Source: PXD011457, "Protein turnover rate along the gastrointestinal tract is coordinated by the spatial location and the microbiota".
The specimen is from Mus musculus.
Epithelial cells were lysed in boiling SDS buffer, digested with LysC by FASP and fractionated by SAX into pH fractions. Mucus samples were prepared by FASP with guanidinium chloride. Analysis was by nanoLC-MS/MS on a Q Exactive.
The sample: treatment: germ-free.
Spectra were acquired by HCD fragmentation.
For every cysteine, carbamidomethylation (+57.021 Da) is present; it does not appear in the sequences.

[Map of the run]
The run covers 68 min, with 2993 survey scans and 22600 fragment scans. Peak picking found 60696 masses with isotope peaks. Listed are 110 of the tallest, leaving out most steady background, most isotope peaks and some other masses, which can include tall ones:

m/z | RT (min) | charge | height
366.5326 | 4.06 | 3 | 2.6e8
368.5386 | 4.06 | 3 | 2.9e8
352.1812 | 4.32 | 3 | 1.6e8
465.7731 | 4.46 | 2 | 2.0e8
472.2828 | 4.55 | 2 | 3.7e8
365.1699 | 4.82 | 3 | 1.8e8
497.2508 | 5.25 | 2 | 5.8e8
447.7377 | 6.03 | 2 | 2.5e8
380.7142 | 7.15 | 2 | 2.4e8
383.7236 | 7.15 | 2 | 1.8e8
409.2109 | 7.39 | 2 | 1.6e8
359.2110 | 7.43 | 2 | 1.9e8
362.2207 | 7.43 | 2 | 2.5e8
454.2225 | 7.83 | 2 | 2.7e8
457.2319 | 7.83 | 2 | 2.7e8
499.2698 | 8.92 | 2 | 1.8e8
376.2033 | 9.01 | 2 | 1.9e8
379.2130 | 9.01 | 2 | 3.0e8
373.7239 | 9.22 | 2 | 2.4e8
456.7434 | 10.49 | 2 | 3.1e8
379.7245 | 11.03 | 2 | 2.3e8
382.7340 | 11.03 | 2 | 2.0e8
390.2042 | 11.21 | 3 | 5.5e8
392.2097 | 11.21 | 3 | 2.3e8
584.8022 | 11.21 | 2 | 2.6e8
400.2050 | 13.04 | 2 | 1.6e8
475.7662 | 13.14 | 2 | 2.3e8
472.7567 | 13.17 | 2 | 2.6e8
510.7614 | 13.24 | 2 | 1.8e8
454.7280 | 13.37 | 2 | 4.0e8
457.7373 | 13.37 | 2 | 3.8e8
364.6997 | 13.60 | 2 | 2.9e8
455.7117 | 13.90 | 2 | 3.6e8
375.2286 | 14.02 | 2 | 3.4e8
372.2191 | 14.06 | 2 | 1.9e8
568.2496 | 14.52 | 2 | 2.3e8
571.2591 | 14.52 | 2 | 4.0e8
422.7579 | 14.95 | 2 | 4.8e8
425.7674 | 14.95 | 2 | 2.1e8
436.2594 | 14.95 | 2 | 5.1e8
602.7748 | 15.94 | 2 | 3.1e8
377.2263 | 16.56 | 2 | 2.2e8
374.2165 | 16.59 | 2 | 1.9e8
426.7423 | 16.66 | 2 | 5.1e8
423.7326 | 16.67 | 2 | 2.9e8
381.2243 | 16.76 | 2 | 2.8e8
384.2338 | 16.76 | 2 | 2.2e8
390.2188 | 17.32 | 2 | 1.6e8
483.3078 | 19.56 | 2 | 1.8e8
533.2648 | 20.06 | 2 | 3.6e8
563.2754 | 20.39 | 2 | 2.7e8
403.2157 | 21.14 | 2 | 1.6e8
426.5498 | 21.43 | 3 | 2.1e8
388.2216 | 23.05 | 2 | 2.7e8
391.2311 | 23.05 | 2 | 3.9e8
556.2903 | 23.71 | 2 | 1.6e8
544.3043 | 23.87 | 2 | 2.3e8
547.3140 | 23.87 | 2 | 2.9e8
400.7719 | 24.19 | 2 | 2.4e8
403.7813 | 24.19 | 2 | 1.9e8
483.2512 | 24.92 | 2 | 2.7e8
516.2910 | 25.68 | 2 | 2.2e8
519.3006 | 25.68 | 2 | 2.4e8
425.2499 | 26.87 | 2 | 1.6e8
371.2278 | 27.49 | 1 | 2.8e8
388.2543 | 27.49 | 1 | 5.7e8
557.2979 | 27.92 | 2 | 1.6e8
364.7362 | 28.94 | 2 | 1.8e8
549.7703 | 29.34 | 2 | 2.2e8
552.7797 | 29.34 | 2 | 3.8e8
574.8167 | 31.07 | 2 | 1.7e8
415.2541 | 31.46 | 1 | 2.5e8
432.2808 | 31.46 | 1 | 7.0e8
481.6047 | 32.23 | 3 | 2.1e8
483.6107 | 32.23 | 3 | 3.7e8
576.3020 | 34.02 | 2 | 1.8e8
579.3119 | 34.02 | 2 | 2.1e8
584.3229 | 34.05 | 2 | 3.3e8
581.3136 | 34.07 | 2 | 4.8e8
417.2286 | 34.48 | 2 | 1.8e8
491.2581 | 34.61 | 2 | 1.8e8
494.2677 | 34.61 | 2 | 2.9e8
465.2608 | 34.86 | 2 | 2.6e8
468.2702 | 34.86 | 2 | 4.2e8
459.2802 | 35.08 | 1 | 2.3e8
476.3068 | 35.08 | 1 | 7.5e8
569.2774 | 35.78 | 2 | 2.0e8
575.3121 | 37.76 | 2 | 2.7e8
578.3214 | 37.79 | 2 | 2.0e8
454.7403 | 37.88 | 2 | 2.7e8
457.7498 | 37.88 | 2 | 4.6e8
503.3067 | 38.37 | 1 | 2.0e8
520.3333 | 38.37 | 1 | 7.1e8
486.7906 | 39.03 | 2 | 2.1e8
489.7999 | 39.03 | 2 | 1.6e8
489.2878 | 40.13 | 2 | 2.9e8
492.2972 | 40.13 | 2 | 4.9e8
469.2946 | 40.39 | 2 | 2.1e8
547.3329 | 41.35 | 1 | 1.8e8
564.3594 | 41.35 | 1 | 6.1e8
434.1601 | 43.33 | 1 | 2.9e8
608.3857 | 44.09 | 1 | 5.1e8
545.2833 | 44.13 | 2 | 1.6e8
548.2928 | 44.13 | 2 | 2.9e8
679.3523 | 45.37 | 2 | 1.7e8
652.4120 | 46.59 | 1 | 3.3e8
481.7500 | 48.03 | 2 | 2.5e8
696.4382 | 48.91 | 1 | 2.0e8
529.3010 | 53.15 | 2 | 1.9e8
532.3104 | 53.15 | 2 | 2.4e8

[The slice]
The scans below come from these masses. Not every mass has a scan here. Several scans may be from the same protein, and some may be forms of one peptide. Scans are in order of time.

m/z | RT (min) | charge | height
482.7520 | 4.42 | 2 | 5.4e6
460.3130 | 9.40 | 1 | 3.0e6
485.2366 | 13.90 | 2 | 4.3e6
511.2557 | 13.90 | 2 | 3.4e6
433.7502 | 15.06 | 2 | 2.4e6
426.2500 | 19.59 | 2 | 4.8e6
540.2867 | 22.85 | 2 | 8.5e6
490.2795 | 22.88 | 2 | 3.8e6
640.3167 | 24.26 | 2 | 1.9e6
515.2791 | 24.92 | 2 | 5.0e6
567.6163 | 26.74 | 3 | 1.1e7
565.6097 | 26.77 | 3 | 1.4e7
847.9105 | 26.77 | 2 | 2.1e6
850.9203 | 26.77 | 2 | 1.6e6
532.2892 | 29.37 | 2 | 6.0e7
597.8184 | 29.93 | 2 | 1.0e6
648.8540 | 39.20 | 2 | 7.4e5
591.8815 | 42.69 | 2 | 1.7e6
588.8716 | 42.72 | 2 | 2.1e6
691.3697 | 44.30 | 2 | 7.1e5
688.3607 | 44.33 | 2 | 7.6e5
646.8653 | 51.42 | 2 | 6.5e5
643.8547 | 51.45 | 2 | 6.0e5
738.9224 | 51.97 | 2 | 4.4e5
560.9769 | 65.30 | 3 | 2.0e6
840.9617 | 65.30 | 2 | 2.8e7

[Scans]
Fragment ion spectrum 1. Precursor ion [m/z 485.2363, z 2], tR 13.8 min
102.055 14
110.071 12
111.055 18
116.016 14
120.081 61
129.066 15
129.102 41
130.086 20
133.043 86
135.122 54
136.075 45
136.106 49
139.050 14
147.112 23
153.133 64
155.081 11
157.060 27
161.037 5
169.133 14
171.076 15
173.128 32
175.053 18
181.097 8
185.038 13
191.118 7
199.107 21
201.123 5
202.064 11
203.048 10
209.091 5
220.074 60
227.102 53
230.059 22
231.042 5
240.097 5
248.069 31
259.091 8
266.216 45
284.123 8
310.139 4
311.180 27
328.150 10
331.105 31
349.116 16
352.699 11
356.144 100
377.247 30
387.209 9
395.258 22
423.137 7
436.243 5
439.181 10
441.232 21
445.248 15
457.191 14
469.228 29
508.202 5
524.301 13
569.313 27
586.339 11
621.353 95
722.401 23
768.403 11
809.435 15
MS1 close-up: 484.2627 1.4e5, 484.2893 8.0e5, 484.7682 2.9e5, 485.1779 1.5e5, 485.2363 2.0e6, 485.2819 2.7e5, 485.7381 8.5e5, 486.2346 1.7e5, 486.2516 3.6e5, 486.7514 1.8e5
Interpreted peaks: 356.14 is int PEE; 621.35 is y5; 133.04 is a1; 153.13 is y1; 220.07 is a2; 135.12 is y1-H2O; 227.10 is int PE; 136.11 is y1-NH3; 266.22 is y2; 331.11 is b3-H2O; 248.07 is b2; 377.25 is y3-H2O; 469.23 is int PEEI; 311.18 is y5++; 722.40 is y6; 230.06 is b2-H2O; 395.26 is y3; 199.11 is int TP; 349.12 is b3; 809.44 is y7; 102.06 is imm(E); 457.19 is int TPEE; 524.30 is y4; 352.70 is y6-H2O++; 328.15 is int TPE; 181.10 is int TP-H2O; 259.09 is int EE; 209.09 is int PE-H2O; 310.14 is int TPE-H2O
Proposed sequence: CSTPEEIK(+6) (0.99)
Source protein: Destrin (Dstn, Q9R0P5)

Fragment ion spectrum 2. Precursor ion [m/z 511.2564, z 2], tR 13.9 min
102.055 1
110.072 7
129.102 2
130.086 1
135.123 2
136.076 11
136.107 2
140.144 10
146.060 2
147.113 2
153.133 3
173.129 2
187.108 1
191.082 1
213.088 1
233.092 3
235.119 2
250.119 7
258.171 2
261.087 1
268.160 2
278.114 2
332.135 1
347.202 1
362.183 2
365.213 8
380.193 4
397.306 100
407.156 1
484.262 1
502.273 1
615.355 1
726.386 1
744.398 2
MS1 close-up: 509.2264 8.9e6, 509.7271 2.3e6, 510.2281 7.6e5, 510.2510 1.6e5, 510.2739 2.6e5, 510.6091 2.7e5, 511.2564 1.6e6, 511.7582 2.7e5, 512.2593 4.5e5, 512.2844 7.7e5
Interpreted peaks: 136.08 is imm(Y); 365.21 is y3; 110.07 is imm(H); 250.12 is a2; 380.19 is int ELH; 153.13 is y1; 135.12 is y1-H2O; 268.16 is y2; 362.18 is int ELH-H2O; 744.40 is y6; 278.11 is b2; 136.11 is y1-NH3; 102.06 is imm(E); 407.16 is b3; 615.36 is y5; 261.09 is b2-NH3; 502.27 is y4; 484.26 is y4-H2O; 347.20 is y3-H2O; 726.39 is y6-H2O
Proposed sequence: NYELHPDK(+6) (0.99)
Source protein: Cathepsin D (Ctsd, P18242)

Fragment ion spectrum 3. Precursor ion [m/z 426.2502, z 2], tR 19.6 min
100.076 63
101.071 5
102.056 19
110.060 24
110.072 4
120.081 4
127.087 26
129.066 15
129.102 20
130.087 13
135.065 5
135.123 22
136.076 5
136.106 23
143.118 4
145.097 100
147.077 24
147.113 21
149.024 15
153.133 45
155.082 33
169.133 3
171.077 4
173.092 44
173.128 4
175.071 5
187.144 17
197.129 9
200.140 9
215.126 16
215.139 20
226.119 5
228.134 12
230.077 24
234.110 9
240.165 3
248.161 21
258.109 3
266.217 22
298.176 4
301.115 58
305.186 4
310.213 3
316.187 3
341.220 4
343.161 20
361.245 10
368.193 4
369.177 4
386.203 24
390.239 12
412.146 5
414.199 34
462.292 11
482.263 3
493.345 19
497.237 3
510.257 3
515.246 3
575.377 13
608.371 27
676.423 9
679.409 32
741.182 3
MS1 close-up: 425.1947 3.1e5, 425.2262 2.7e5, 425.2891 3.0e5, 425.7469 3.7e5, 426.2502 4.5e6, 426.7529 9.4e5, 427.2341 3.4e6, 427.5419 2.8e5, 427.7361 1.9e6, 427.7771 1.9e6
Interpreted peaks: 145.10 is a2; 301.12 is int ADN; 153.13 is y1; 173.09 is b2; 414.20 is int ADNL; 155.08 is b2-H2O; 679.41 is y6; 608.37 is y5; 136.11 is y1-NH3; 266.22 is y2; 135.12 is y1-H2O; 343.16 is int DNL; 493.35 is y4; 226.12 is b3-H2O; 341.22 is int NLI
Proposed sequence: ATADNLIK(+6) (0.99)
Source protein: Enoyl-CoA delta isomerase 1, mitochondrial (Eci1, P42125)

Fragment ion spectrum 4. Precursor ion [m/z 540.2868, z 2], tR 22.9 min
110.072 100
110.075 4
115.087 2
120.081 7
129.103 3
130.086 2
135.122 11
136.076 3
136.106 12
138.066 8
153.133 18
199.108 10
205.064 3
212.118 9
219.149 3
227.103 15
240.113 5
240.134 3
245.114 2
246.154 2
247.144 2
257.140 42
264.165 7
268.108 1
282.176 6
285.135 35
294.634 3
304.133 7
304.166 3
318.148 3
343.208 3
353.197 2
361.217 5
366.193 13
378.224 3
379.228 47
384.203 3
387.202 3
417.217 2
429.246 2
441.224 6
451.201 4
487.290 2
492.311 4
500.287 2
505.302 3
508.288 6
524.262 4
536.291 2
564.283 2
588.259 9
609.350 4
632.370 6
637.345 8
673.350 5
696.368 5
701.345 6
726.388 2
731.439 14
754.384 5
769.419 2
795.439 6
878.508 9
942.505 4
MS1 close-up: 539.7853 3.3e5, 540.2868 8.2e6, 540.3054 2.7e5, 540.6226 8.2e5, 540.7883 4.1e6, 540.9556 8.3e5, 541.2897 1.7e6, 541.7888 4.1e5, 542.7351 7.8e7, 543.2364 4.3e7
Interpreted peaks: 110.07 is imm(H); 379.23 is y3; 257.14 is a2; 285.14 is b2; 153.13 is y1; 227.10 is int PE; 731.44 is y7-CH4SO; 366.19 is b3-H2O; 136.11 is y1-NH3; 135.12 is y1-H2O; 199.11 is int PE-CO; 878.51 is y8-CH4SO; 588.26 is b5; 637.35 is b6-CH4SO; 264.17 is y2-H2O; 304.13 is int VGM(ox); 120.08 is imm(F); 795.44 is y7; 701.35 is b6; 282.18 is y2; 632.37 is y6-CH4SO; 441.22 is b4; 508.29 is prec-CH4SO++; 673.35 is a6; 696.37 is y6; 361.22 is y3-H2O; 451.20 is int FVGM(ox); 942.51 is y8; 524.26 is b5-CH4SO; 492.31 is y4; 205.06 is int GM(ox); 304.17 is int FVG; 294.63 is b5++; 384.20 is b3; 219.15 is int FV-CO; 318.15 is int GM(ox)L; 417.22 is int VGM(ox)L; 247.14 is int FV
Proposed sequence: HFVGM(ox)LPEK(+6) (0.99)
Source protein: Destrin (Dstn, Q9R0P5)

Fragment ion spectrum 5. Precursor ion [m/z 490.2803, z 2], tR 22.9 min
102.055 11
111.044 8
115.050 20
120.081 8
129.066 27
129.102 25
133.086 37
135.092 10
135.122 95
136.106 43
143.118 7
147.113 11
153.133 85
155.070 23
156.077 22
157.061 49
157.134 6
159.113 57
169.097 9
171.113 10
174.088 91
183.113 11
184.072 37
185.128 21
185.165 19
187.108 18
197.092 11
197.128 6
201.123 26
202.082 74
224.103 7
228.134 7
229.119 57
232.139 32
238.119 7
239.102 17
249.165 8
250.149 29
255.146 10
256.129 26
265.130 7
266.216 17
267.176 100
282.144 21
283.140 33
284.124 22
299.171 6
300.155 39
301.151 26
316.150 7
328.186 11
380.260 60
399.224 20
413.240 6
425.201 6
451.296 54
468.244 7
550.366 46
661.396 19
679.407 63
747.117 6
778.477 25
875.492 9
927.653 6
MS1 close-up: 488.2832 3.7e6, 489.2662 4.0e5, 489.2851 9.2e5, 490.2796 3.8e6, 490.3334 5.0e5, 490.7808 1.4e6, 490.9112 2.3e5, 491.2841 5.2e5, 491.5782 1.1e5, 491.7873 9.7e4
Interpreted peaks: 267.18 is y2; 135.12 is y1-H2O; 174.09 is a2; 153.13 is y1; 202.08 is b2; 679.41 is y6; 380.26 is y3; 159.11 is int SV-CO; 229.12 is int VE; 451.30 is y4; 550.37 is y5; 136.11 is y1-NH3; 300.16 is int EVA; 184.07 is b2-H2O; 283.14 is b3-H2O; 250.15 is y2-NH3; 301.15 is b3; 201.12 is int VE-CO; 778.48 is y7; 284.12 is b3-NH3; 282.14 is int EVA-H2O; 185.13 is int AL; 399.22 is int VEVA; 661.40 is y6-H2O; 187.11 is int SV; 102.06 is imm(E); 328.19 is int VEV; 171.11 is int VA; 169.10 is int SV-H2O; 249.17 is y2-H2O; 143.12 is int VA-CO; 228.13 is int LN; 316.15 is int SVE; 413.24 is int EVAL; 157.13 is int AL-CO; 299.17 is int ALN
Proposed sequence: NSVEVALNK(+6) (0.99)
Source protein: Tyrosine--tRNA ligase, cytoplasmic (Yars1, Q91WQ3)

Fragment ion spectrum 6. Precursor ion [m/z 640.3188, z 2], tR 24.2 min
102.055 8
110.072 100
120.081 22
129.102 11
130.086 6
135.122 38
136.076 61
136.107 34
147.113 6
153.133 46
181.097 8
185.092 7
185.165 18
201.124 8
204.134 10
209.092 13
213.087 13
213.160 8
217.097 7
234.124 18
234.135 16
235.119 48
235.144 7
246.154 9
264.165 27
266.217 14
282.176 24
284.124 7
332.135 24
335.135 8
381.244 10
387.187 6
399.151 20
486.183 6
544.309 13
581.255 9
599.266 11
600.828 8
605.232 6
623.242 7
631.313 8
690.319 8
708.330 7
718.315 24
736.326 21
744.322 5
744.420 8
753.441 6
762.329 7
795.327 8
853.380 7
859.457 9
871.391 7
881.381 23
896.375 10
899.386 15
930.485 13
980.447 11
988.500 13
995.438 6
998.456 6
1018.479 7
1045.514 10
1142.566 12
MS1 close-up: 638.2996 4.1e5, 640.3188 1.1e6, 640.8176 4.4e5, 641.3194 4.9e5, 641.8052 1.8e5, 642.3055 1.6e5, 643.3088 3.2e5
Interpreted peaks: 110.07 is imm(H); 136.08 is imm(Y); 235.12 is b2; 153.13 is y1; 135.12 is y1-H2O; 136.11 is y1-NH3; 264.17 is y2-H2O; 282.18 is y2; 332.14 is b3-H2O; 718.32 is b7-H2O; 881.38 is b8-H2O; 736.33 is b7; 399.15 is int PDAD; 899.39 is b8; 213.09 is int PD; 930.49 is y8; 544.31 is y4; 1142.57 is y10; 599.27 is int PDADSL; 980.45 is b9-H2O; 1045.51 is y9; 381.24 is y3; 859.46 is y7; 744.42 is y6; 201.12 is int SL; 102.06 is imm(E); 631.31 is prec-H2O++; 623.24 is b6; 284.12 is int PDA; 871.39 is a8; 185.09 is int PD-CO; 708.33 is a7; 486.18 is int PDADS; 998.46 is b9; 387.19 is int ADSL; 605.23 is b6-H2O
Proposed sequence: HPDADSLYVEK(+6) (0.99)
Source protein: Tyrosine--tRNA ligase, cytoplasmic (Yars1, Q91WQ3)

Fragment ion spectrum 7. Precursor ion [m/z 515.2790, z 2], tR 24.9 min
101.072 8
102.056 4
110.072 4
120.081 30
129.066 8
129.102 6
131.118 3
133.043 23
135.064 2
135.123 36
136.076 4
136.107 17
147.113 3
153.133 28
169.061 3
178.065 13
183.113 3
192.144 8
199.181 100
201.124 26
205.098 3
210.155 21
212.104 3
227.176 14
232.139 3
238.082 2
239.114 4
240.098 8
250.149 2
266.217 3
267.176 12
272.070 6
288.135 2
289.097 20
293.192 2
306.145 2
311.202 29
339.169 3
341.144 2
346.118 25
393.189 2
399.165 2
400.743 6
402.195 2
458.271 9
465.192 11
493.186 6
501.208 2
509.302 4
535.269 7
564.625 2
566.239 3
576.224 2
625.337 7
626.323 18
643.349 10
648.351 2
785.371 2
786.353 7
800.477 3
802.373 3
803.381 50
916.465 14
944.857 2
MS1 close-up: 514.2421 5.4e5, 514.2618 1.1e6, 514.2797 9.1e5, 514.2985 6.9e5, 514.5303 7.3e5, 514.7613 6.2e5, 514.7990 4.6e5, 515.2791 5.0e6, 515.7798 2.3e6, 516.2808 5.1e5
Interpreted peaks: 199.18 is a2; 803.38 is y7; 135.12 is y1-H2O; 120.08 is imm(F); 311.20 is y3; 153.13 is y1; 346.12 is int CQG; 133.04 is imm(C(cam)); 210.16 is y2; 289.10 is int CQ; 626.32 is y6-NH3; 136.11 is y1-NH3; 227.18 is b2; 916.47 is y8; 643.35 is y6; 458.27 is y4; 101.07 is imm(Q); 192.14 is y2-H2O; 625.34 is y6-H2O; 786.35 is y7-NH3; 493.19 is int CQGF; 205.10 is int GF; 402.20 is y7++; 293.19 is y3-H2O; 785.37 is y7-H2O; 306.15 is int GFT; 393.19 is y7-H2O++; 288.14 is int GFT-H2O
Proposed sequence: IICQGFTGK(+6) (0.99)
Source protein: Succinate--CoA ligase [ADP/GDP-forming] subunit alpha, mitochondrial (Suclg1, Q9WUM5)

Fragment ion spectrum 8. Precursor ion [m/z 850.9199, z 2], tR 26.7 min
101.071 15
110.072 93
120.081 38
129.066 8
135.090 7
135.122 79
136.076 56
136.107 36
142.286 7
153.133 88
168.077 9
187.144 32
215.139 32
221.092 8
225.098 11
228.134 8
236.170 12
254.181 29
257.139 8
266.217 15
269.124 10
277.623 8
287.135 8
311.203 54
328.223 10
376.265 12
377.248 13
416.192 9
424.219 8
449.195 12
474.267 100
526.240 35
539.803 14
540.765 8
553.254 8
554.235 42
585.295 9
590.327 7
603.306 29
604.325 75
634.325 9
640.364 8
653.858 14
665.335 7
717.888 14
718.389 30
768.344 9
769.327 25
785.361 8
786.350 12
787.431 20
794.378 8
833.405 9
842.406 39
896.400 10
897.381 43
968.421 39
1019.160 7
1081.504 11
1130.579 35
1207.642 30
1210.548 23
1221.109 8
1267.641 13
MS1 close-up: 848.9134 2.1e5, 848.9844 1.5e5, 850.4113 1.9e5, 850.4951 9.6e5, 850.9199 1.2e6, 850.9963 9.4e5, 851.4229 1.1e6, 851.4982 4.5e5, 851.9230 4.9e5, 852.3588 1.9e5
Interpreted peaks: 474.27 is y4; 110.07 is imm(H); 153.13 is y1; 135.12 is y1-H2O; 136.08 is imm(Y); 311.20 is y3; 897.38 is b8-NH3; 554.24 is b5-NH3; 968.42 is b9-NH3; 842.41 is prec-NH3++; 120.08 is imm(F); 136.11 is y1-NH3; 1130.58 is y10; 603.31 is y5; 254.18 is y2; 769.33 is b7-NH3; 1210.55 is b11-NH3; 787.43 is y7; 101.07 is a1; 1267.64 is y11; 786.35 is b7; 449.20 is b8-NH3++; 236.17 is y2-H2O; 1081.50 is b10-NH3; 225.10 is int HS; 269.12 is b3-H2O; 896.40 is b8-H2O; 168.08 is b2-H2O; 634.33 is y11++; 585.30 is y5-H2O; 416.19 is b4-H2O; 768.34 is b7-H2O; 287.14 is b3; 221.09 is int YG; 540.77 is b10-H2O++; 553.25 is b5-H2O
Proposed sequence: QGTFHSQQALEYGTK(+6) (0.99)
Source protein: Succinate--CoA ligase [ADP/GDP-forming] subunit alpha, mitochondrial (Suclg1, Q9WUM5)

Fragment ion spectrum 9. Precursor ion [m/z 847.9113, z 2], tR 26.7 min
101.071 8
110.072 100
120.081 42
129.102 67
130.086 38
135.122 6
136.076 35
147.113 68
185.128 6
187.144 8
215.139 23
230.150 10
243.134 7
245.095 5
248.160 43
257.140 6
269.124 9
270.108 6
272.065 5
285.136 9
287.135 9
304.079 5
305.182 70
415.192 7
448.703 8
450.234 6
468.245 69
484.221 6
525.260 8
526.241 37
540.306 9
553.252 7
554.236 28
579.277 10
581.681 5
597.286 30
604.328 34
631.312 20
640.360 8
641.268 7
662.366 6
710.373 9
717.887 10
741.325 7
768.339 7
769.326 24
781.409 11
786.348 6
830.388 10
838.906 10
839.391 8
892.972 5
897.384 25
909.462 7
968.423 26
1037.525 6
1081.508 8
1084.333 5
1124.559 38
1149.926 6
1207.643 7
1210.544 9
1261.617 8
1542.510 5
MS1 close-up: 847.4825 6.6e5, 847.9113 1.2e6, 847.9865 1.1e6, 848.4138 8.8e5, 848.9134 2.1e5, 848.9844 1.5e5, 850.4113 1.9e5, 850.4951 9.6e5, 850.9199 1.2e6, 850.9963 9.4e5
Compared with scan 8, the neutral mass is about 6.02 Da lighter. The peaks in common include that scan's b3 and b7. Shifted by that mass: scan 8's y1 to 147.11, y2 to 248.16, y3 to 305.18, y4 to 468.25, y5 to 597.29.
Interpreted peaks: 110.07 is imm(H); 305.18 is y3; 468.25 is y4; 147.11 is y1; 129.10 is y1-H2O; 248.16 is y2; 120.08 is imm(F); 1124.56 is y10; 130.09 is y1-NH3; 136.08 is imm(Y); 597.29 is y5; 554.24 is b5-NH3; 968.42 is b9-NH3; 897.38 is b8-NH3; 769.33 is b7-NH3; 215.14 is int LE-CO; 631.31 is y11++; 781.41 is y7; 579.28 is y5-H2O; 838.91 is prec-H2O++; 230.15 is y2-H2O; 1210.54 is b11-NH3; 710.37 is y6; 269.12 is b3-H2O; 287.14 is b3; 285.14 is int FH; 1261.62 is y11; 448.70 is b8-H2O++; 1081.51 is b10-NH3; 839.39 is prec-NH3++; 101.07 is a1; 768.34 is b7-H2O; 243.13 is int LE; 553.25 is b5-H2O; 641.27 is b6-NH3; 415.19 is int SQQA; 909.46 is y8; 185.13 is int AL; 1037.53 is y9; 786.35 is b7; 450.23 is y4-H2O; 484.22 is b9-H2O++; 257.14 is int FH-CO; 270.11 is b3-NH3
Proposed sequence: QGTFHSQQALEYGTK (0.99)
Source protein: Succinate--CoA ligase [ADP/GDP-forming] subunit alpha, mitochondrial (Suclg1, Q9WUM5)

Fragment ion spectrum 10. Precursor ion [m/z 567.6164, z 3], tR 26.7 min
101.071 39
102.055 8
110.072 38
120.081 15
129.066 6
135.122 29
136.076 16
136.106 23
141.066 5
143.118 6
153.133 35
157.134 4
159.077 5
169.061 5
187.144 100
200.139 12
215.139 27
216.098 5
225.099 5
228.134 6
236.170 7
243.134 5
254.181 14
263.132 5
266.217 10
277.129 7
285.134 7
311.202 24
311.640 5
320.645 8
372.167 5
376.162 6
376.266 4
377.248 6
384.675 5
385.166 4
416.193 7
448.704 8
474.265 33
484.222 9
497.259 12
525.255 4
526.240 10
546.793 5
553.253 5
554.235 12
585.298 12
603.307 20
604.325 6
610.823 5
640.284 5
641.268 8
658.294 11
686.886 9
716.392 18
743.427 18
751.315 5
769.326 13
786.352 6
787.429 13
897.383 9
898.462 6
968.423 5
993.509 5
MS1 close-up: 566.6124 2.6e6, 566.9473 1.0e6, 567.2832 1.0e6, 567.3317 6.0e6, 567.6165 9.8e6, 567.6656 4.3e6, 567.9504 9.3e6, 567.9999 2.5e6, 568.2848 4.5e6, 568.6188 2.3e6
Same neutral mass as scan 8, in a different charge state and at about the same time. Recurring here: scan 8's b7, y1, y2, y3, y4, y5 and y7.
Interpreted peaks: 101.07 is a1; 110.07 is imm(H); 153.13 is y1; 474.27 is y4; 135.12 is y1-H2O; 215.14 is int LE-CO; 311.20 is y3; 136.11 is y1-NH3; 603.31 is y5; 716.39 is y6; 136.08 is imm(Y); 120.08 is imm(F); 254.18 is y2; 787.43 is y7; 769.33 is b7-NH3; 585.30 is y5-H2O; 554.24 is b5-NH3; 658.29 is b6; 484.22 is b9-H2O++; 897.38 is b8-NH3; 641.27 is b6-NH3; 102.06 is imm(E); 320.65 is b6-H2O++; 448.70 is b8-H2O++; 416.19 is b4-H2O; 285.13 is int FH; 277.13 is b5-H2O++; 236.17 is y2-H2O; 898.46 is y8-NH3; 786.35 is b7; 384.68 is b7-H2O++; 243.13 is int LE; 141.07 is int GT-H2O; 225.10 is int HS; 553.25 is b5-H2O; 159.08 is int GT; 216.10 is int SQ; 968.42 is b9-NH3; 169.06 is b2-NH3; 372.17 is int FHS; 640.28 is b6-H2O; 385.17 is b7-NH3++
Proposed sequence: QGTFHSQQALEYGTK(+6) (0.99)
Source protein: Succinate--CoA ligase [ADP/GDP-forming] subunit alpha, mitochondrial (Suclg1, Q9WUM5)

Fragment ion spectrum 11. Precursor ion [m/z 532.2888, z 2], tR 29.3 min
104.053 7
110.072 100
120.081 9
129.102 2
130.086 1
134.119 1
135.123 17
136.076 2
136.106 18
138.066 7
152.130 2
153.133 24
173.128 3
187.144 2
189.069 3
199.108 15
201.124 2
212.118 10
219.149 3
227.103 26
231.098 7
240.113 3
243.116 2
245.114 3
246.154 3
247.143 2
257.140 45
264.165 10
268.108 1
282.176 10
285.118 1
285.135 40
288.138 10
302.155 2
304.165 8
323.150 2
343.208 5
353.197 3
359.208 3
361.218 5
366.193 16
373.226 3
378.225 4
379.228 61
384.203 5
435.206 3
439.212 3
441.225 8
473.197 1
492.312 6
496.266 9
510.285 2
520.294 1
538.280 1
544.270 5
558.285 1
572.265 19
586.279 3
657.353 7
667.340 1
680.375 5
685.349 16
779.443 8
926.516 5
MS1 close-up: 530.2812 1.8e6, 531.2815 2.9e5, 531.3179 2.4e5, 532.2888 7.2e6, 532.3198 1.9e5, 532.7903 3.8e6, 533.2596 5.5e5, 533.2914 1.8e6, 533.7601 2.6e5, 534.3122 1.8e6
Compared with scan 4, the neutral mass is about 16.00 Da lighter. Shared peaks include that scan's b2, b3, b4, y1, y2, y3 and y4. Moved by the same mass: scan 4's b5 to 572.27, b6 to 685.35, y6 to 680.38, y7 to 779.44, y8 to 926.52.
Interpreted peaks: 110.07 is imm(H); 379.23 is y3; 257.14 is a2; 285.14 is b2; 227.10 is int PE; 153.13 is y1; 572.27 is b5; 136.11 is y1-NH3; 135.12 is y1-H2O; 685.35 is b6; 366.19 is b3-H2O; 199.11 is int PE-CO; 264.17 is y2-H2O; 288.14 is int VGM; 282.18 is y2; 120.08 is imm(F); 441.23 is b4; 304.17 is int FVG; 779.44 is y7; 657.35 is a6; 104.05 is imm(M); 492.31 is y4; 680.38 is y6; 361.22 is y3-H2O; 544.27 is a5; 384.20 is b3; 926.52 is y8; 435.21 is int FVGM; 219.15 is int FV-CO; 189.07 is int GM; 247.14 is int FV; 302.16 is int GML; 667.34 is b6-H2O
Proposed sequence: HFVGMLPEK(+6) (0.99)
Source protein: Destrin (Dstn, Q9R0P5)

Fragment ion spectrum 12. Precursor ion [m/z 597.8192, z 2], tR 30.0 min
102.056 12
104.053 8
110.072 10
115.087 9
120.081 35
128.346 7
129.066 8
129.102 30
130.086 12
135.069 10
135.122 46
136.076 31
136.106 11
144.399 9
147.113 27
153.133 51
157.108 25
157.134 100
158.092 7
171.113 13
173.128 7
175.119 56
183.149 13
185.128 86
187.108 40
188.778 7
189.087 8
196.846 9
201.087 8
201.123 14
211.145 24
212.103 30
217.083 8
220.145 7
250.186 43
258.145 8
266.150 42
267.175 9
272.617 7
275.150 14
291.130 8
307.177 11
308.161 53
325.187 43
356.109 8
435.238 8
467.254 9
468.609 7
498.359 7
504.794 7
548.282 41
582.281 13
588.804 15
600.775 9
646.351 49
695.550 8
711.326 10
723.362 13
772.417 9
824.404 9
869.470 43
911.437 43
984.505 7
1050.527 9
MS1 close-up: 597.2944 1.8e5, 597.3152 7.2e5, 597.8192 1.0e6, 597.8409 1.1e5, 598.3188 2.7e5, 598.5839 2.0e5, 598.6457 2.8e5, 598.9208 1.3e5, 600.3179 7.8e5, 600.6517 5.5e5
Interpreted peaks: 157.13 is a2; 185.13 is b2; 153.13 is y1; 135.12 is y1-H2O; 911.44 is y8; 588.80 is prec-H2O++; 582.28 is y5; 102.06 is imm(E); 136.11 is y1-NH3; 711.33 is y6; 467.25 is y4; 824.40 is y7; 267.18 is y2; 258.15 is int AVS
Proposed sequence: IAVSIEDEANK(+6) (0.99)
Source protein: Constitutive coactivator of PPAR-gamma-like protein 1 (FAM120A, Q6A0A9)

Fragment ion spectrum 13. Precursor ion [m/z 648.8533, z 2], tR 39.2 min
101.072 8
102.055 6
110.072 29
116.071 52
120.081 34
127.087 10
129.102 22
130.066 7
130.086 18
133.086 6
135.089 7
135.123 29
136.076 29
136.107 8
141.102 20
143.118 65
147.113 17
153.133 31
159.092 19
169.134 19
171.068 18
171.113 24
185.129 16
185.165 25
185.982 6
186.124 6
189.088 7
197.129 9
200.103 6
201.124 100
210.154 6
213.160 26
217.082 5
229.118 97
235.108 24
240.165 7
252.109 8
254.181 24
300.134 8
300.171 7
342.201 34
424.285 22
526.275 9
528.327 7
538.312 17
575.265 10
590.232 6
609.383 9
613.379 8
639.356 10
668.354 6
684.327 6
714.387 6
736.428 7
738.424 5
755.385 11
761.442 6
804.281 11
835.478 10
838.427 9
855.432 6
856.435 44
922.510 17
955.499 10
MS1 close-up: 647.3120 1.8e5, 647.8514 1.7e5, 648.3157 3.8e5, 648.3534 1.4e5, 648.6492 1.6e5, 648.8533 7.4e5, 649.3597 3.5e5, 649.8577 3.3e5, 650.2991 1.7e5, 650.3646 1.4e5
Interpreted peaks: 201.12 is a2; 229.12 is b2; 856.44 is y8; 342.20 is b3; 153.13 is y1; 135.12 is y1-H2O; 254.18 is y2; 424.29 is y4; 755.39 is y7; 955.50 is y9; 838.43 is y8-H2O; 136.11 is y1-NH3; 668.35 is y6; 102.06 is imm(E)
Proposed sequence: DILVTSEDGITK(+6) (0.99)
Source protein: Enoyl-CoA delta isomerase 2 (Eci2, Q9WUR2) (or a close relative)

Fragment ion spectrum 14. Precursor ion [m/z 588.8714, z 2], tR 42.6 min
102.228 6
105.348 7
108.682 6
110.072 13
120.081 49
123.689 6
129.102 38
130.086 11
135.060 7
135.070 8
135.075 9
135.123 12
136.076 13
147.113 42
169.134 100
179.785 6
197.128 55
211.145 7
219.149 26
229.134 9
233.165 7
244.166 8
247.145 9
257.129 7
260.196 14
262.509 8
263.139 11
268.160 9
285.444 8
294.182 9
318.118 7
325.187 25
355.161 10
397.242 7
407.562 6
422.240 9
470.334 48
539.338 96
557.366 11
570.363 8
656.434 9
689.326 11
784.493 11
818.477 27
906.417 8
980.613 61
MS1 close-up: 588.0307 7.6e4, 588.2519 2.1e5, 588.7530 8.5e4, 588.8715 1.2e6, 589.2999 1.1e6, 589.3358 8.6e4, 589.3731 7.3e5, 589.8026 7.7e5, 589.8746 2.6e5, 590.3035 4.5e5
Interpreted peaks: 169.13 is a2; 539.34 is y10++; 980.61 is y9; 197.13 is b2; 470.33 is y4; 147.11 is y1; 129.10 is y1-H2O; 325.19 is int PVQ; 260.20 is y2; 557.37 is y5; 784.49 is y7; 130.09 is y1-NH3; 294.18 is b3; 656.43 is y6; 422.24 is int PPVQ; 211.15 is int PL; 397.24 is int VSPL
Proposed sequence: VPPVQVSPLIK (0.99)
Source protein: ATP synthase F(0) complex subunit e, mitochondrial (Atp5me, Q06185)

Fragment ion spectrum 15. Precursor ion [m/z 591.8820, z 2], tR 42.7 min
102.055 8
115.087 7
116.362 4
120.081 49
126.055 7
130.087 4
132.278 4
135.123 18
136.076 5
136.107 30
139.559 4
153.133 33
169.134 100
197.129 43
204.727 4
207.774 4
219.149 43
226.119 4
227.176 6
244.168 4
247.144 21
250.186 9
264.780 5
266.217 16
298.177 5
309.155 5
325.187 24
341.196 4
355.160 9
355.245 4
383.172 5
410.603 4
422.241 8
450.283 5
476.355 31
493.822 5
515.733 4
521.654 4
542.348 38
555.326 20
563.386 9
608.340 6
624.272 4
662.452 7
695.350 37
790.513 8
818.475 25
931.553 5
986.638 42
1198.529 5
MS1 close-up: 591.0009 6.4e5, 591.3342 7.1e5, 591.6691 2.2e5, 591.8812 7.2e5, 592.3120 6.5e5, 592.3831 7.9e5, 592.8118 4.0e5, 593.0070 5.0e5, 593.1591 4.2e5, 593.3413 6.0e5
Against scan 14, the neutral mass is about 6.02 Da heavier. Shared peaks include that scan's b2. Moved by the same mass: scan 14's y1 to 153.13, y2 to 266.22, y4 to 476.36, y5 to 563.39, y6 to 662.45.
Interpreted peaks: 169.13 is a2; 197.13 is b2; 986.64 is y9; 542.35 is y10++; 153.13 is y1; 476.36 is y4; 136.11 is y1-NH3; 325.19 is int PVQ; 135.12 is y1-H2O; 266.22 is y2; 563.39 is y5; 422.24 is int PPVQ; 790.51 is y7; 662.45 is y6; 608.34 is int PPVQVS; 227.18 is int LI; 493.82 is y9++; 298.18 is int SPL
Proposed sequence: VPPVQVSPLIK(+6) (0.99)
Source protein: ATP synthase F(0) complex subunit e, mitochondrial (Atp5me, Q06185)

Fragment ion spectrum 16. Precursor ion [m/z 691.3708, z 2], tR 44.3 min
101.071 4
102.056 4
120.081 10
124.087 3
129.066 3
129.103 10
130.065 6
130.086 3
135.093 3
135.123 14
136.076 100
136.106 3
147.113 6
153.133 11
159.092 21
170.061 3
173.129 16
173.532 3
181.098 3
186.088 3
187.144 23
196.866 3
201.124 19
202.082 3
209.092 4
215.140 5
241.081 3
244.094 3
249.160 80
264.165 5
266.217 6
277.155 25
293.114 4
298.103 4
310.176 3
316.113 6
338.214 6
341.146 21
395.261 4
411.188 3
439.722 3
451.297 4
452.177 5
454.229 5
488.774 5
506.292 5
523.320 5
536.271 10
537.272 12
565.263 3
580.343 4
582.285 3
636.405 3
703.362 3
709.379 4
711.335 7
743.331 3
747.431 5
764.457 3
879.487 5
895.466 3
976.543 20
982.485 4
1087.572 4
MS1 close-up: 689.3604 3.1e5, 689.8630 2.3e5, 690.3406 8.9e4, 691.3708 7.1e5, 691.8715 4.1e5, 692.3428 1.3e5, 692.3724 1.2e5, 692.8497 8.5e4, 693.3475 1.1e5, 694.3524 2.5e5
Interpreted peaks: 136.08 is imm(Y); 249.16 is a2; 277.16 is b2; 341.15 is int PDQ; 976.54 is y8; 135.12 is y1-H2O; 153.13 is y1; 711.34 is int PDQLQE; 266.22 is y2; 454.23 is int PDQL; 506.29 is y4-NH3; 523.32 is y4; 879.49 is y7; 747.43 is y6-NH3; 488.77 is y8++; 101.07 is imm(Q); 102.06 is imm(E); 1087.57 is y9-H2O; 293.11 is int YE; 395.26 is y3; 582.29 is int PDQLQ; 764.46 is y6; 636.41 is y5; 136.11 is y1-NH3; 244.09 is int DQ
Proposed sequence: LYEPDQLQELK(+6) (0.99)
Source protein: Constitutive coactivator of PPAR-gamma-like protein 1 (FAM120A, Q6A0A9) (or a close relative)

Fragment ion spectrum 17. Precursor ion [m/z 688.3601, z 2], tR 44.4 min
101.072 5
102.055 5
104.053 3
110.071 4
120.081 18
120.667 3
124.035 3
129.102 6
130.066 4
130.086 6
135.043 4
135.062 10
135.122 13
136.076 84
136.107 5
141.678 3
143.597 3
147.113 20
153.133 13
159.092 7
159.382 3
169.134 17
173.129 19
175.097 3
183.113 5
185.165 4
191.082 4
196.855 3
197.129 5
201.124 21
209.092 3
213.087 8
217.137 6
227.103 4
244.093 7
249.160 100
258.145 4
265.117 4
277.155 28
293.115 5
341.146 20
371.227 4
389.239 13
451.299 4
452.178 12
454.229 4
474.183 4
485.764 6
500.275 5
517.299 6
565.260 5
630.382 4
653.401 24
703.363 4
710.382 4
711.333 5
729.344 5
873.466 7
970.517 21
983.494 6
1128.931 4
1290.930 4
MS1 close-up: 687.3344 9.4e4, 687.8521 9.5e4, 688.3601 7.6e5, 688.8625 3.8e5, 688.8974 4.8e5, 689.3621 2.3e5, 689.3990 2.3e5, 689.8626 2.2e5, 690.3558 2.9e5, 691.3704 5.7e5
Compared with scan 16, the neutral mass is about 6.02 Da lighter. Recurring here: scan 16's b2. Moved by the same mass: scan 16's y1 to 147.11, y3 to 389.24, y4 to 517.30, y5 to 630.38, y7 to 873.47.
Interpreted peaks: 249.16 is a2; 136.08 is imm(Y); 277.16 is b2; 970.52 is y8; 341.15 is int PDQ; 147.11 is y1; 389.24 is y3; 213.09 is int PD; 873.47 is y7; 244.09 is int DQ; 517.30 is y4; 129.10 is y1-H2O; 130.09 is y1-NH3; 485.76 is y8++; 102.06 is imm(E); 293.12 is int YE; 711.33 is int PDQLQE; 500.28 is y4-NH3; 101.07 is imm(Q); 454.23 is int PDQL; 227.10 is int EP; 371.23 is y3-H2O; 630.38 is y5; 265.12 is int YE-CO; 209.09 is int EP-H2O
Proposed sequence: LYEPDQLQELK (0.99)
Source protein: Constitutive coactivator of PPAR-gamma-like protein 1 (FAM120A, Q6A0A9) (or a close relative)

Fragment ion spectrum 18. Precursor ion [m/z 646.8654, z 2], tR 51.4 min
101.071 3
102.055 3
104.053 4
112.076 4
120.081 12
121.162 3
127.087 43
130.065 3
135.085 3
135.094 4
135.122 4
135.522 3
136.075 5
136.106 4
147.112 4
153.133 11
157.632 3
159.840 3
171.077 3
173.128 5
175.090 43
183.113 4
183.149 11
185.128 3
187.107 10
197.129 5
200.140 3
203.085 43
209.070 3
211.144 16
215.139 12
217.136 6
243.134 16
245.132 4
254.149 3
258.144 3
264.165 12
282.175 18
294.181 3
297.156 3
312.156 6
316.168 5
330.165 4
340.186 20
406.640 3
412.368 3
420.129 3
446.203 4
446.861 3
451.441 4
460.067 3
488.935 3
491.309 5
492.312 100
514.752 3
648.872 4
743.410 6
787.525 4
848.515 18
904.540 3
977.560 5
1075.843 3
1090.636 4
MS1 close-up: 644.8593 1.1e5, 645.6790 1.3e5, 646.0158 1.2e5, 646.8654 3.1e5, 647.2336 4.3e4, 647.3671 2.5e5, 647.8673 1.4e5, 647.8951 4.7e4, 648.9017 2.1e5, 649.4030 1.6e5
Interpreted peaks: 492.31 is y4; 203.09 is b2; 175.09 is a2; 340.19 is int PLE; 848.52 is y8; 282.18 is y2; 211.14 is int PL; 243.13 is int LE; 264.17 is y2-H2O; 215.14 is int LE-CO; 183.15 is int PL-CO; 153.13 is y1; 312.16 is int LES-H2O; 217.14 is int ML-CO; 316.17 is b3; 197.13 is int VP; 977.56 is y9; 135.12 is y1-H2O; 136.11 is y1-NH3; 330.17 is int LES; 104.05 is imm(M); 1090.64 is y10; 245.13 is int ML; 102.06 is imm(E); 258.14 is int SIG; 254.15 is int GVP
Proposed sequence: AMLESIGVPLEK(+6) (0.99)
Source protein: Tyrosine--tRNA ligase, cytoplasmic (Yars1, Q91WQ3)

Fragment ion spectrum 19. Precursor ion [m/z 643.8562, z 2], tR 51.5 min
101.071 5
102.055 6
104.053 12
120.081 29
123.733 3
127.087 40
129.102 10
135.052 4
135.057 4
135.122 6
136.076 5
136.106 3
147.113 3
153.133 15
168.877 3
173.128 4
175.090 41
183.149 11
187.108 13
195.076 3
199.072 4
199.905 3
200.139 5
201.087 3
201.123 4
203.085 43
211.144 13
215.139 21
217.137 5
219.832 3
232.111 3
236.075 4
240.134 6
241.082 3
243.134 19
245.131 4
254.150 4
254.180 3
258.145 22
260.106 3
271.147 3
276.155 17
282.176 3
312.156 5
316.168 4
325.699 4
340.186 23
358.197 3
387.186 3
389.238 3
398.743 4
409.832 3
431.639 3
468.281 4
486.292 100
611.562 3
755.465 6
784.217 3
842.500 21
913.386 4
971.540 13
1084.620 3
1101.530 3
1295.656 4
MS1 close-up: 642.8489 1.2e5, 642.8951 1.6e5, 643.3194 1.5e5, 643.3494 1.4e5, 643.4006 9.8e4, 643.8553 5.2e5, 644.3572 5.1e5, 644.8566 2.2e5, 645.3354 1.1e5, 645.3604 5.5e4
Compared with scan 18, the neutral mass is about 6.02 Da lighter. The peaks in common include that scan's b2 and b3. Shifted by that mass: that scan's y1 to 147.11, y2 to 276.16, y4 to 486.29, y8 to 842.50, y9 to 971.54.
Interpreted peaks: 486.29 is y4; 203.09 is b2; 175.09 is a2; 340.19 is int PLE; 258.15 is y2-H2O; 842.50 is y8; 215.14 is int LE-CO; 243.13 is int LE; 276.16 is y2; 971.54 is y9; 211.14 is int PL; 104.05 is imm(M); 183.15 is int PL-CO; 129.10 is y1-H2O; 102.06 is imm(E); 755.47 is y7; 217.14 is int ML-CO; 245.13 is int ML; 316.17 is b3; 254.15 is int GVP; 173.13 is int SI-CO; 201.12 is int SI; 468.28 is y4-H2O; 389.24 is y3; 1084.62 is y10; 147.11 is y1; 387.19 is int ESIG
Proposed sequence: AMLESIGVPLEK (0.99)
Source protein: Tyrosine--tRNA ligase, cytoplasmic (Yars1, Q91WQ3)

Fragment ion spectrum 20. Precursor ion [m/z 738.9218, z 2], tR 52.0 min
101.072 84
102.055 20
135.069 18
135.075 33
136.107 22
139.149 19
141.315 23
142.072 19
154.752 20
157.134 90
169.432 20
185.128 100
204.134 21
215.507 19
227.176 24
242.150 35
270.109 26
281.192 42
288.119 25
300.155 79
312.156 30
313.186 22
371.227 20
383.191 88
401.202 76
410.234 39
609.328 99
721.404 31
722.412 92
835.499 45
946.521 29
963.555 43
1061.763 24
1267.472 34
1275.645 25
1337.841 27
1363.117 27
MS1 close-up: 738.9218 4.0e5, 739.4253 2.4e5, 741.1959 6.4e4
Interpreted peaks: 185.13 is b2; 609.33 is y6; 722.41 is y7; 157.13 is a2; 383.19 is b4-H2O; 101.07 is imm(Q); 300.16 is b3; 401.20 is b4; 835.50 is y8; 963.56 is y9; 281.19 is y3; 410.23 is y4; 242.15 is int LQ; 946.52 is y9-NH3; 270.11 is int ADT-H2O; 288.12 is int ADT; 227.18 is int IL; 136.11 is y1-NH3; 313.19 is int LAQ; 102.06 is imm(E)
Proposed sequence: LADTLQILAQEGAK(+6) (0.99)
Source protein: Glutathione hydrolase 1 proenzyme (Ggt1, Q60928)

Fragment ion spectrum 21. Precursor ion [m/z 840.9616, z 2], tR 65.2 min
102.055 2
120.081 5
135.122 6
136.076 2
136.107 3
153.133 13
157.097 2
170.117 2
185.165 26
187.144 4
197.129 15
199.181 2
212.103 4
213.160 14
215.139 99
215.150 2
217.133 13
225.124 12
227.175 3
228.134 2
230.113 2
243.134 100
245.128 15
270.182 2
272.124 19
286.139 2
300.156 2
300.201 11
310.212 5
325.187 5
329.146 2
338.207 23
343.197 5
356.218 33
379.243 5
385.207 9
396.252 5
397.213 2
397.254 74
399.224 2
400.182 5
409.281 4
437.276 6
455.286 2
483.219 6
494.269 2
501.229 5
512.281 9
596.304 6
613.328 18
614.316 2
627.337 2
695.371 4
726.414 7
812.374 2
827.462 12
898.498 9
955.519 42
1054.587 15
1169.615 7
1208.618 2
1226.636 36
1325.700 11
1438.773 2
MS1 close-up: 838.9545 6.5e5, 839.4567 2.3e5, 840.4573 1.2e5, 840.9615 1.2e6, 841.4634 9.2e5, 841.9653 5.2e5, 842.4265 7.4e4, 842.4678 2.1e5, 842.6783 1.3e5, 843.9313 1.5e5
Interpreted peaks: 243.13 is b2; 215.14 is a2; 397.25 is y3; 1226.64 is y12; 356.22 is b3; 185.17 is int LV-CO; 338.21 is b3-H2O; 272.12 is int VGD; 613.33 is y5; 245.13 is int PF; 1054.59 is y10; 213.16 is int LV; 217.13 is int PF-CO; 153.13 is y1; 827.46 is y7; 225.12 is b2-H2O; 300.20 is y2; 1325.70 is y13; 512.28 is y4; 898.50 is y8; 385.21 is int LVGD; 1169.62 is y11; 135.12 is y1-H2O; 437.28 is b4-H2O; 596.30 is y5-NH3; 343.20 is int GATI; 379.24 is y3-H2O; 120.08 is imm(F); 212.10 is int GAT-H2O; 227.18 is int IL; 136.11 is y1-NH3; 329.15 is int GDVG; 102.06 is a1; 455.29 is b4; 228.13 is int VGA; 270.18 is int LVG; 1208.62 is y12-H2O; 230.11 is int GAT; 157.10 is int VG; 494.27 is y4-H2O; 627.34 is b6; 199.18 is int IL-CO
Proposed sequence: EILVGDVGATITDPFK(+6) (0.99)
Source protein: Destrin (Dstn, Q9R0P5)

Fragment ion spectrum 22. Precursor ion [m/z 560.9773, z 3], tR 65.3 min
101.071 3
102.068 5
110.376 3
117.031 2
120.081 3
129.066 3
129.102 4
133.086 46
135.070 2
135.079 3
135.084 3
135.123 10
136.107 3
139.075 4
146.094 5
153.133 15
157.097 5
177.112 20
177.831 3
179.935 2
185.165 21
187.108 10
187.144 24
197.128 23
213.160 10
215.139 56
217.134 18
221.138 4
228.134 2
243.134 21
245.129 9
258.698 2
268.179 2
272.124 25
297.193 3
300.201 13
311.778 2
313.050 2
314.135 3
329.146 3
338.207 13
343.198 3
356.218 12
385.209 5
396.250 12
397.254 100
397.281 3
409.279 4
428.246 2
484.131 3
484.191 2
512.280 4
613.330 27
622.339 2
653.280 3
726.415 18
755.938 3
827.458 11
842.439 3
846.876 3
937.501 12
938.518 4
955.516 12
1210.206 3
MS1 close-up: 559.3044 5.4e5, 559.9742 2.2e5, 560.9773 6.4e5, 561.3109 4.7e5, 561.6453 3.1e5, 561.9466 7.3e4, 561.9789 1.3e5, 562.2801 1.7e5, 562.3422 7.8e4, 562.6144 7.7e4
Same neutral mass as scan 21, at another charge and at about the same time. Shared peaks include that scan's b2, b3, y1, y2, y3, y4, y5 and y7.
Interpreted peaks: 397.25 is y3; 215.14 is a2; 613.33 is y5; 272.12 is int VGD; 243.13 is b2; 185.17 is int LV-CO; 217.13 is int PF-CO; 153.13 is y1; 300.20 is y2; 338.21 is b3-H2O; 356.22 is b3; 937.50 is b10-H2O; 955.52 is b10; 827.46 is y7; 135.12 is y1-H2O; 213.16 is int LV; 245.13 is int PF; 385.21 is int LVGD; 157.10 is int VG; 129.10 is int VG-CO; 512.28 is y4; 136.11 is y1-NH3; 101.07 is int GA-CO; 129.07 is int GA; 343.20 is int GATI; 314.14 is int TDP; 120.08 is imm(F); 329.15 is int GDVG; 228.13 is int VGA
Proposed sequence: EILVGDVGATITDPFK(+6) (0.99)
Source protein: Destrin (Dstn, Q9R0P5)

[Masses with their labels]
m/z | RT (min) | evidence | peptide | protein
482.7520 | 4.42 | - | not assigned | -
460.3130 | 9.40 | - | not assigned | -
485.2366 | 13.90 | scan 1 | CSTPEEIK(+6) | Dstn
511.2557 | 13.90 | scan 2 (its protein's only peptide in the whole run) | NYELHPDK(+6) | Ctsd (rests on one peptide)
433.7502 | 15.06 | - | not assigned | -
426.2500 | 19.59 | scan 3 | ATADNLIK(+6) | Eci1
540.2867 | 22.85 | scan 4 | HFVGM(ox)LPEK(+6) | Dstn
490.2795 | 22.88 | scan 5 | NSVEVALNK(+6) | Yars1
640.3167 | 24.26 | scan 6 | HPDADSLYVEK(+6) | Yars1
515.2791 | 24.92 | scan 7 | IICQGFTGK(+6) | Suclg1
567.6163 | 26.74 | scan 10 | QGTFHSQQALEYGTK(+6) | Suclg1
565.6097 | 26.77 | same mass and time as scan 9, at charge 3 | QGTFHSQQALEYGTK | Suclg1
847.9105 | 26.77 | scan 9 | QGTFHSQQALEYGTK | Suclg1
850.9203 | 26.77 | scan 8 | QGTFHSQQALEYGTK(+6) | Suclg1
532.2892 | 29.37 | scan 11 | HFVGMLPEK(+6) | Dstn
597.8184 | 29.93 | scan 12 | IAVSIEDEANK(+6) | FAM120A
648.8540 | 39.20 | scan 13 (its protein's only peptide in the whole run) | DILVTSEDGITK(+6) | Eci2 (or a close relative) (rests on one peptide)
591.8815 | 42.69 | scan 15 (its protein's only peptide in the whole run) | VPPVQVSPLIK(+6) | Atp5me (rests on one peptide)
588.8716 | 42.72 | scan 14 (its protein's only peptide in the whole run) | VPPVQVSPLIK | Atp5me (rests on one peptide)
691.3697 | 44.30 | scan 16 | LYEPDQLQELK(+6) | FAM120A (or a close relative)
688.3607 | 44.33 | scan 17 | LYEPDQLQELK | FAM120A (or a close relative)
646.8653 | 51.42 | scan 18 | AMLESIGVPLEK(+6) | Yars1
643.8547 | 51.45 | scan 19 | AMLESIGVPLEK | Yars1
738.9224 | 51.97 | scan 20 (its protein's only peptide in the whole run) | LADTLQILAQEGAK(+6) | Ggt1 (rests on one peptide)
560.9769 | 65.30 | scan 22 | EILVGDVGATITDPFK(+6) | Dstn
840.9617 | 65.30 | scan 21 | EILVGDVGATITDPFK(+6) | Dstn

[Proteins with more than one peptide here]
- Scans 1, 4, 11, 21 and 22: 3 peptides of Destrin (Dstn, Q9R0P5). These scans cover residues 23-30 and 54-78 of its 165 residues.
- Scans 5, 6, 18 and 19: 3 peptides of Tyrosine--tRNA ligase, cytoplasmic (Yars1, Q91WQ3). These scans cover residues 103-114, 311-319 and 381-391 of its 528 residues.
- Scans 7, 8, 9 and 10: 2 peptides of Succinate--CoA ligase [ADP/GDP-forming] subunit alpha, mitochondrial (Suclg1, Q9WUM5). These scans cover residues 58-81 of its 346 residues.
- Scans 12, 16 and 17: 2 peptides of Constitutive coactivator of PPAR-gamma-like protein 1 (FAM120A, Q6A0A9). These scans cover residues 581-591 and 746-756 of its 1112 residues. 1 of the peptides could also come from a close relative.